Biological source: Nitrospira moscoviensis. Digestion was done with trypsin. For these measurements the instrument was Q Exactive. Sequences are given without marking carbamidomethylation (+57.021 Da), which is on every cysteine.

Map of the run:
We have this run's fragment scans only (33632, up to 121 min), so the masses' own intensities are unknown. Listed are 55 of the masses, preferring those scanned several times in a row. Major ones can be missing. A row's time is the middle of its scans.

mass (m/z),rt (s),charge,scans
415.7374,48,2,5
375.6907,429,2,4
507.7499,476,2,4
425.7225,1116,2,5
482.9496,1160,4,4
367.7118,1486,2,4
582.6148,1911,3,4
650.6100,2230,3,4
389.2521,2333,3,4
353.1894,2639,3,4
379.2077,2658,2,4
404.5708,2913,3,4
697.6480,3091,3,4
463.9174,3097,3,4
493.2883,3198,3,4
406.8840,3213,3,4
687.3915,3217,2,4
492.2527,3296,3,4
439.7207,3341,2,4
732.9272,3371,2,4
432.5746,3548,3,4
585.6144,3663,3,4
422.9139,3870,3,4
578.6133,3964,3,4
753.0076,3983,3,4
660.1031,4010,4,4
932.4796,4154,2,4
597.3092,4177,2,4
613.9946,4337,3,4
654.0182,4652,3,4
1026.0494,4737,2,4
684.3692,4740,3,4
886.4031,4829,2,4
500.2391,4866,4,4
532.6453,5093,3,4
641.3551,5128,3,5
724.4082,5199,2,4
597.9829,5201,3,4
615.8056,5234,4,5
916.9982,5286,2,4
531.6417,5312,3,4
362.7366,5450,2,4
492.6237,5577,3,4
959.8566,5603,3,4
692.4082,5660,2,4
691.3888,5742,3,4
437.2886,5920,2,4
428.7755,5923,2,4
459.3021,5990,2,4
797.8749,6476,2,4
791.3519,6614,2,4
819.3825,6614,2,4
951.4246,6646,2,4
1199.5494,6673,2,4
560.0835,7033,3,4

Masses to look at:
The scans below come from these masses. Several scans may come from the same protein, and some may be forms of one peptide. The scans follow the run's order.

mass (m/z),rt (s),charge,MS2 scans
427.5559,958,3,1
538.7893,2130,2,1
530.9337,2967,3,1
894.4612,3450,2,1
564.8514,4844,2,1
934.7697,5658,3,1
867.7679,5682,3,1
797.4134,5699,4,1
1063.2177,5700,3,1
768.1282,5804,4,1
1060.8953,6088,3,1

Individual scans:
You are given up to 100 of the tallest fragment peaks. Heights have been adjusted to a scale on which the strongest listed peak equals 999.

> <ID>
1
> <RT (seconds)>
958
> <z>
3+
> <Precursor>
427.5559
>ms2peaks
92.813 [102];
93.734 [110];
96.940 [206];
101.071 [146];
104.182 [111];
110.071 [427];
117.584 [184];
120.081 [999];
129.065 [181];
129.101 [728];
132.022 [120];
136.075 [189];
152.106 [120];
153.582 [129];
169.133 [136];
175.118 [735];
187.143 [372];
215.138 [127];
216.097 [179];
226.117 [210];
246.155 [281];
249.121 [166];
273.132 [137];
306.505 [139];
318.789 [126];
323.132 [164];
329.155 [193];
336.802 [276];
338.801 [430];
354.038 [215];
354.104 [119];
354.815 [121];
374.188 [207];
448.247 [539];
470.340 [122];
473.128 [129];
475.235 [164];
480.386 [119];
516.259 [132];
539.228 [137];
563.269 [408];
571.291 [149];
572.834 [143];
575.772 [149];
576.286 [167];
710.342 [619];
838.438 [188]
Fragment annotation: 175.12 [y1], 246.16 [y2], 448.25 [y4], 563.27 [y5], 710.34 [y6], 838.44 [y7], 215.14 [b2], 273.13 [y5-H2O++], 575.77 [y10-NH3++], 187.14 [a2], 216.10 [TN internal], 120.08 [imm. F]
Candidate: LTNNKFDTTAR, near certain
Source protein: Type III restriction protein res subunit (NITMOv2_1883, A0A0K2GBH7)

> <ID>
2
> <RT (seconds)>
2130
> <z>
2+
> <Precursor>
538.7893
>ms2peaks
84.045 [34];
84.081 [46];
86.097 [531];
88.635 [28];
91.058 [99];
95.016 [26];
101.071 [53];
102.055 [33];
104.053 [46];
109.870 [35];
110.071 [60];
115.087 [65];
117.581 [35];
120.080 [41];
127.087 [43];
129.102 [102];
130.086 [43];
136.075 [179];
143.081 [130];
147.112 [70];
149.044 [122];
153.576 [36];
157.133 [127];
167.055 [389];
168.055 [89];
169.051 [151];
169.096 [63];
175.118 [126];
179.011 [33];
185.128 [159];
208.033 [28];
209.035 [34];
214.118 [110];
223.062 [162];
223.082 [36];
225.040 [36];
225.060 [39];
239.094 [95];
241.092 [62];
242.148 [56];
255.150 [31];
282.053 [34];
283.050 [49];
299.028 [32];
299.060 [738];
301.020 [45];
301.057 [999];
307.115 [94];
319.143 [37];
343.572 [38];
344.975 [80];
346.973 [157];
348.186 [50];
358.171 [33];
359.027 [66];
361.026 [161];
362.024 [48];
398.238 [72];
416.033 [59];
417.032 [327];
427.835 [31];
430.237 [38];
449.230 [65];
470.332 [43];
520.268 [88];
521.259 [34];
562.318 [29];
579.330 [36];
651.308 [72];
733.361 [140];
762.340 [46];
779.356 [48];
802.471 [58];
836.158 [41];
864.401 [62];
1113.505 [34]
Fragment annotation: 147.11 [y1], 348.19 [y4], 449.23 [y5], 520.27 [y6], 651.31 [y7], 779.36 [y8], 185.13 [b2], 129.10 [y1-H2O], 130.09 [y1-NH3], 762.34 [y8-NH3], 157.13 [a2], 84.05 [imm. Q-NH3], 84.08 [imm. K-NH3], 86.10 [imm. L/I], 101.07 [imm. Q], 104.05 [imm. M]
Candidate: ALIQMATGSGK, near certain
Source protein: Type III restriction protein res subunit (NITMOv2_1883, A0A0K2GBH7)

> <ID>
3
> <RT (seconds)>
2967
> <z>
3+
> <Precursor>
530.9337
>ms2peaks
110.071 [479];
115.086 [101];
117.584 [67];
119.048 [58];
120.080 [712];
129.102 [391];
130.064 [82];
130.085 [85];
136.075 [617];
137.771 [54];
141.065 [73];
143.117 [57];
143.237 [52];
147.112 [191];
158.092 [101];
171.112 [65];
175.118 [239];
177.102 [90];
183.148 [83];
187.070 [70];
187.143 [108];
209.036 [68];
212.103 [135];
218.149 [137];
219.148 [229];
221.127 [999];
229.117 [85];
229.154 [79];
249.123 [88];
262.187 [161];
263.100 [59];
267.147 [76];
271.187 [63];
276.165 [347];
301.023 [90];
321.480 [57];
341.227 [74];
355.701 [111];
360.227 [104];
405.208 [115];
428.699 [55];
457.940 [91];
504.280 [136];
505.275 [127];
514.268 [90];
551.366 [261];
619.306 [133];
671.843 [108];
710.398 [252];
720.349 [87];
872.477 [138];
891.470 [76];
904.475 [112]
Fragment annotation: 147.11 [y1], 218.15 [y2], 360.23 [y4], 872.48 [y9], 505.28 [y10++], 671.84 [y13++], 249.12 [b2], 129.10 [y1-H2O], 130.09 [y1-NH3], 221.13 [a2], 110.07 [imm. H], 120.08 [imm. F]
Candidate: TFFDAHGEQVVAAAK, very likely
Source protein: Phosphoheptose isomerase (gmhA, A0A088ND31)

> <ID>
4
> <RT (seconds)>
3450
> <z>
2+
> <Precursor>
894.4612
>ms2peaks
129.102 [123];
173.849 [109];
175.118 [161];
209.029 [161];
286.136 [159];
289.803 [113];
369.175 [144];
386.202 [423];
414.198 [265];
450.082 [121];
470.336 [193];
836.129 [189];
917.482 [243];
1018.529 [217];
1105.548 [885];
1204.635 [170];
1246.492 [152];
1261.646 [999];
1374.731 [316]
Fragment annotation: 175.12 [y1], 917.48 [y9], 1018.53 [y10], 1105.55 [y11], 1204.64 [y12], 1261.65 [y13], 1374.73 [y14], 414.20 [b5], 386.20 [a5]
Candidate: AGDGLIGVSTSGNSANLVR, very likely
Source protein: Phosphoheptose isomerase (gmhA, A0A088ND31)

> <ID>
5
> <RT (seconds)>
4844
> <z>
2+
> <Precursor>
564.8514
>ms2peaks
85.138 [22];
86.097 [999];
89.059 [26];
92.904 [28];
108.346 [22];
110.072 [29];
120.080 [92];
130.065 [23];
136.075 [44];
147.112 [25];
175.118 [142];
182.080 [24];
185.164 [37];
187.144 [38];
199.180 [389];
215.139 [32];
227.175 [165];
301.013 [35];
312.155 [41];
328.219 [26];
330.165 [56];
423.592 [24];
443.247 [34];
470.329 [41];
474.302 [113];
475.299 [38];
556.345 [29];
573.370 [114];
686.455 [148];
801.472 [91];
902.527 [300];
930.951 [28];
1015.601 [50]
Fragment annotation: 175.12 [y1], 474.30 [y4], 573.37 [y5], 686.46 [y6], 801.47 [y7], 902.53 [y8], 1015.60 [y9], 227.18 [b2], 328.22 [b3], 443.25 [b4], 199.18 [a2], 556.35 [precursor-NH3++], 187.14 [LT-CO internal], 215.14 [LT internal], 312.16 [LTD-H2O internal], 330.17 [LTD internal], 86.10 [imm. L/I]
Candidate: ILTDLVSLVR, near certain
Source protein: Type III restriction protein res subunit (NITMOv2_1883, A0A0K2GBH7)

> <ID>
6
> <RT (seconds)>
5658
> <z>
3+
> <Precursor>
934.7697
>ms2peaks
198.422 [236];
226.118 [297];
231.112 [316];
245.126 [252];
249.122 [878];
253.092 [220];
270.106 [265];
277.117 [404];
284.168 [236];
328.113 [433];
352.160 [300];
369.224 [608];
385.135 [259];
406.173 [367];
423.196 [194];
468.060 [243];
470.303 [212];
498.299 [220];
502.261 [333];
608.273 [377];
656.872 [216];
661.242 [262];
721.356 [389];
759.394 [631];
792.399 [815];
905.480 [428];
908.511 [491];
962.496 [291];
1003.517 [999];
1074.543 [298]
Fragment annotation: 759.39 [y8], 1003.52 [y10], 502.26 [y10++], 1074.54 [y11], 253.09 [b2], 352.16 [b3], 423.20 [b4], 608.27 [b6], 721.36 [b7], 792.40 [b8], 905.48 [b9], 962.50 [b10], 245.13 [PF internal], 249.12 [FE-CO internal], 270.11 [GPD internal], 277.12 [FE internal], 328.11 [PDD internal], 385.14 [GPDD internal]
Candidate: DHVAANLAIGPDDFEYAPFAQEGGLGK, very likely
Source protein: Type III restriction protein res subunit (NITMOv2_1883, A0A0K2GBH7)

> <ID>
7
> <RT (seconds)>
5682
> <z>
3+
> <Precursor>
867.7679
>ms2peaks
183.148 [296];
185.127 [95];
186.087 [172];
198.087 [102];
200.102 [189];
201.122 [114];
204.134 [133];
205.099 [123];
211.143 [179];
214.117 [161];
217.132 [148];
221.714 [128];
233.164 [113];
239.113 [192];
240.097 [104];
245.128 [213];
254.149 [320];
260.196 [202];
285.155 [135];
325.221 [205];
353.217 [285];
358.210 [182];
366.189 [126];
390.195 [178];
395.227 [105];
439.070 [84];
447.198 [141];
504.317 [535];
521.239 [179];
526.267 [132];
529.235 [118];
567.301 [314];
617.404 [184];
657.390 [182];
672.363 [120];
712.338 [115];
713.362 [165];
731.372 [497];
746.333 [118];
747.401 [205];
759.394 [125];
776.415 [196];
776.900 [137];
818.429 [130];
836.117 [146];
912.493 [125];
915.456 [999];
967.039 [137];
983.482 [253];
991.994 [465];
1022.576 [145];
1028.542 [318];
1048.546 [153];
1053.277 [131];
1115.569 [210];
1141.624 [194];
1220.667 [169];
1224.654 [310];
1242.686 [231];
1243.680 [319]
Fragment annotation: 204.13 [y2], 390.20 [y4], 521.24 [y5], 731.37 [y7], 366.19 [y7++], 915.46 [y9], 1028.54 [y10], 1115.57 [y11], 214.12 [b2], 285.16 [b3], 713.36 [y7-H2O], 776.90 [y15-H2O++], 529.24 [b5-NH3], 395.23 [IPSP internal], 447.20 [NANF internal], 526.27 [PSPLM internal]
Candidate: VNANFNAWLAQQQSIPSPLMGEGK with an M+1 precursor, very likely
Source protein: Type III restriction protein res subunit (NITMOv2_1883, A0A0K2GBH7)

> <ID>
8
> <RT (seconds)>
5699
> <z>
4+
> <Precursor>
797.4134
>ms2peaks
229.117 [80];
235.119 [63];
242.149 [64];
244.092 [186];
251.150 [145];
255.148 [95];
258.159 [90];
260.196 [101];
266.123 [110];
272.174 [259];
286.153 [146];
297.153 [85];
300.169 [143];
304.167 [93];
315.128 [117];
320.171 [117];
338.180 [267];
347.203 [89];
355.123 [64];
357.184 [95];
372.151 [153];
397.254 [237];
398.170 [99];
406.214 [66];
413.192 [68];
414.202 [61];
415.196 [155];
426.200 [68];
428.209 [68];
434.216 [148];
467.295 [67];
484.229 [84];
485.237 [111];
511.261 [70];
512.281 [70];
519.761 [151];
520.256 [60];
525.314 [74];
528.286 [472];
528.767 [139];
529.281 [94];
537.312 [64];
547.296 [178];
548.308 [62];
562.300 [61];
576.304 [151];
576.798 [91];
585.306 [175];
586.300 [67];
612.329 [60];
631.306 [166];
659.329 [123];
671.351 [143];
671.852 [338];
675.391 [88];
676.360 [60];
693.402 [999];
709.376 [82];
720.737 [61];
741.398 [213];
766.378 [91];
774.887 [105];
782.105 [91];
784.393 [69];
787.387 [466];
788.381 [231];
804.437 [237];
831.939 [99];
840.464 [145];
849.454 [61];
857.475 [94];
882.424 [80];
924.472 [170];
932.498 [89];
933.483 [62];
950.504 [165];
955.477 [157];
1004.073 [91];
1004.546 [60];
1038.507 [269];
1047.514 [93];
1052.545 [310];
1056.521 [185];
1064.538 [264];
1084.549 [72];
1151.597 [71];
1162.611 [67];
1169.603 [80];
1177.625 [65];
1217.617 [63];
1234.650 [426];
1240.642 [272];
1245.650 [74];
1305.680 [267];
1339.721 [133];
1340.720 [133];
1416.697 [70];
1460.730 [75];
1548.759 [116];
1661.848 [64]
Fragment annotation: 260.20 [y2], 397.25 [y3], 525.31 [y4], 693.40 [y6], 347.20 [y6++], 950.50 [y8], 1064.54 [y9], 1177.63 [y10], 1234.65 [y11], 1305.68 [y12], 1548.76 [y14], 774.89 [y14++], 1661.85 [y15], 924.47 [y16++], 304.17 [b3], 659.33 [b6], 787.39 [b7], 955.48 [b9], 1056.52 [b10], 528.77 [b10++], 1169.60 [b11], 585.31 [b11++], 1240.64 [b12], 1339.72 [b13], 804.44 [y7-NH3], 932.50 [y8-H2O], 933.48 [y8-NH3], 1047.51 [y9-NH3], 1217.62 [y11-NH3], 1416.70 [y13-NH3], 766.38 [y14-NH3++], 286.15 [b3-H2O], 434.22 [b8-NH3++], 1038.51 [b10-H2O], 519.76 [b10-H2O++], 520.26 [b10-NH3++], 1151.60 [b11-H2O], 576.30 [b11-H2O++], 576.80 [b11-NH3++], 229.12 [LD internal], 242.15 [AGL internal], 244.09 [DQ internal], 251.15 [HL internal], 266.12 [HQ internal], 272.17 [WL-CO internal], 297.15 [QPA internal], 300.17 [WL internal], 315.13 [DQA internal], 372.15 [NEQ internal], 413.19 [FHQ internal], 415.20 [WLD internal], 426.20 [EQPA internal], 484.23 [AFHQ internal], 485.24 [LNEQ internal], 547.30 [PAQHL internal], 1340.72 [b13 iso1]
Candidate: GVFAFHQPATLAVWLDQAGLNEQPAQHLK, near certain
Source protein: Type III restriction protein res subunit (NITMOv2_1883, A0A0K2GBH7)

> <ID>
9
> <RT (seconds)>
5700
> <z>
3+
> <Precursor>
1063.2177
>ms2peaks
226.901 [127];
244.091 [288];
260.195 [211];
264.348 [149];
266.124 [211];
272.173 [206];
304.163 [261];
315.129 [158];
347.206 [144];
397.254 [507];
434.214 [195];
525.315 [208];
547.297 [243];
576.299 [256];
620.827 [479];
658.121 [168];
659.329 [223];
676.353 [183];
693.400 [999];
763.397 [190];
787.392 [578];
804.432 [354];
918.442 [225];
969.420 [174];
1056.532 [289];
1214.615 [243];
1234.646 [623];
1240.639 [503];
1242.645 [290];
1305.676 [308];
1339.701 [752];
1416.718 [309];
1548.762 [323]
Fragment annotation: 260.20 [y2], 397.25 [y3], 525.32 [y4], 693.40 [y6], 347.21 [y6++], 1234.65 [y11], 1305.68 [y12], 1548.76 [y14], 304.16 [b3], 659.33 [b6], 787.39 [b7], 1056.53 [b10], 1240.64 [b12], 620.83 [b12++], 1339.70 [b13], 763.40 [b14++], 804.43 [y7-NH3], 1416.72 [y13-NH3], 434.21 [b8-NH3++], 576.30 [b11-H2O++], 244.09 [DQ internal], 266.12 [HQ internal], 315.13 [DQA internal], 547.30 [PAQHL internal]
Candidate: GVFAFHQPATLAVWLDQAGLNEQPAQHLK with an M+1 precursor, near certain
Source protein: Type III restriction protein res subunit (NITMOv2_1883, A0A0K2GBH7)

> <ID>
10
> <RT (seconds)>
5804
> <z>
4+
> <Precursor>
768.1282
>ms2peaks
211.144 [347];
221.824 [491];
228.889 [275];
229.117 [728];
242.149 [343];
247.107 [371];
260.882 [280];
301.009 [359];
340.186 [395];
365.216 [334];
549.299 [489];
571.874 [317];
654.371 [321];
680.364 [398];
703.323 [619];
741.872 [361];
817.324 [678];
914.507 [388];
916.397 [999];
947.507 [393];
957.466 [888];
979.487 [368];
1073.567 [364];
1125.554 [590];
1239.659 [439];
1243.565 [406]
Fragment annotation: 817.32 [y6], 916.40 [y7], 1243.57 [y10], 680.36 [b6], 957.47 [b8], 1125.55 [b10], 340.19 [PIE internal]
Candidate: KPDPIEYNPAIPIETFDVIVTDECHR with an M+1 precursor, toss-up
Source protein: Type III restriction protein res subunit (NITMOv2_1883, A0A0K2GBH7), if the peptide is right

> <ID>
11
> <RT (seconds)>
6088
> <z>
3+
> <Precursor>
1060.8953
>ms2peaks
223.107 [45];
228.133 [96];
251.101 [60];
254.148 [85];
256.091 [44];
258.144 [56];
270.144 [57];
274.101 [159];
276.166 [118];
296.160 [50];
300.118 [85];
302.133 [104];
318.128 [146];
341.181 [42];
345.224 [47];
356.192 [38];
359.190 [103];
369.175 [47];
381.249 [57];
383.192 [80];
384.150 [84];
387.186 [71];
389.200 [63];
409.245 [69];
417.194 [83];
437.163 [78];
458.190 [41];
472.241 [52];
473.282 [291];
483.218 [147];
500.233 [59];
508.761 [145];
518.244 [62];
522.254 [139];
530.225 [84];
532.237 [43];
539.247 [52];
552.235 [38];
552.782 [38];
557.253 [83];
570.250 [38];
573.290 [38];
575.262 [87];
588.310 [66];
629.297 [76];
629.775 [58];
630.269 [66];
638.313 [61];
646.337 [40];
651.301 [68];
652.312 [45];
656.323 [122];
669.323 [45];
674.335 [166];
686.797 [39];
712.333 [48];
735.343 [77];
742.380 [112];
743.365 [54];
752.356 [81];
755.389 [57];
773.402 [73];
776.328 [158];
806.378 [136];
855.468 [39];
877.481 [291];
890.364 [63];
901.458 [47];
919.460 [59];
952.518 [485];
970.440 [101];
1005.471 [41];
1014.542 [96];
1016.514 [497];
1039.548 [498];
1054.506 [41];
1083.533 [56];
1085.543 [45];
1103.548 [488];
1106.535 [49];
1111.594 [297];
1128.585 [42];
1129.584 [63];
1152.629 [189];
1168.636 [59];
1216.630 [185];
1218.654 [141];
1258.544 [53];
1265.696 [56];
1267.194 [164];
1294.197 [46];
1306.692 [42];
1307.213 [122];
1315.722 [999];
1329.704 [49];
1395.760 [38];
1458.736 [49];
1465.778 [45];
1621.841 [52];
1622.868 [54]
Fragment annotation: 276.17 [y2], 1054.51 [y9], 1621.84 [y14], 1111.59 [y19++], 1218.65 [y21++], 1267.19 [y22++], 1315.72 [y23++], 251.10 [b2], 437.16 [b4], 1306.69 [y23-H2O++], 1307.21 [y23-NH3++], 532.24 [b5-H2O], 629.30 [b6-H2O], 1294.20 [b23-H2O++], 223.11 [a2], 256.09 [SEG-H2O internal], 274.10 [SEG internal], 296.16 [PPT internal], 359.19 [STGI internal], 387.19 [SEGL internal], 409.25 [LPPT internal]
Candidate: YSEGLPPTLPAYLRPLPFLYQSTGIETR with an M+1 precursor, very likely
Source protein: Type III restriction protein res subunit (NITMOv2_1883, A0A0K2GBH7)

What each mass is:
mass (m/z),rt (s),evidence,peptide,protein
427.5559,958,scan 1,LTNNKFDTTAR,Type III restriction protein res subunit (A0A0K2GBH7)
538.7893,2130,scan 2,ALIQMATGSGK,Type III restriction protein res subunit (A0A0K2GBH7)
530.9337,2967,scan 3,TFFDAHGEQVVAAAK,gmhA
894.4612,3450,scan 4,AGDGLIGVSTSGNSANLVR,gmhA
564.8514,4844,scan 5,ILTDLVSLVR,Type III restriction protein res subunit (A0A0K2GBH7)
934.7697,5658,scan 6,DHVAANLAIGPDDFEYAPFAQEGGLGK,Type III restriction protein res subunit (A0A0K2GBH7)
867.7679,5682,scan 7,VNANFNAWLAQQQSIPSPLMGEGK with an M+1 precursor,Type III restriction protein res subunit (A0A0K2GBH7)
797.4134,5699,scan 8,GVFAFHQPATLAVWLDQAGLNEQPAQHLK,Type III restriction protein res subunit (A0A0K2GBH7)
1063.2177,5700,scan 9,GVFAFHQPATLAVWLDQAGLNEQPAQHLK with an M+1 precursor,Type III restriction protein res subunit (A0A0K2GBH7)
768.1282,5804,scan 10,KPDPIEYNPAIPIETFDVIVTDECHR with an M+1 precursor (uncertain),"Type III restriction protein res subunit (A0A0K2GBH7), if the peptide is right"
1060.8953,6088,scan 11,YSEGLPPTLPAYLRPLPFLYQSTGIETR with an M+1 precursor,Type III restriction protein res subunit (A0A0K2GBH7)

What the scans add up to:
- Scans 1, 2, 5, 6, 7, 8, 9 and 11: 7 peptides of Type III restriction protein res subunit (NITMOv2_1883, A0A0K2GBH7). These scans cover residues 84-111, 124-152, 203-213, 271-281, 829-838, 854-877 and 896-922 of its 944 residues. Scan 10 may belong here too.
- Scans 3 and 4: 2 peptides of Phosphoheptose isomerase (gmhA, A0A088ND31). These scans cover residues 45-59 and 136-154 of its 229 residues.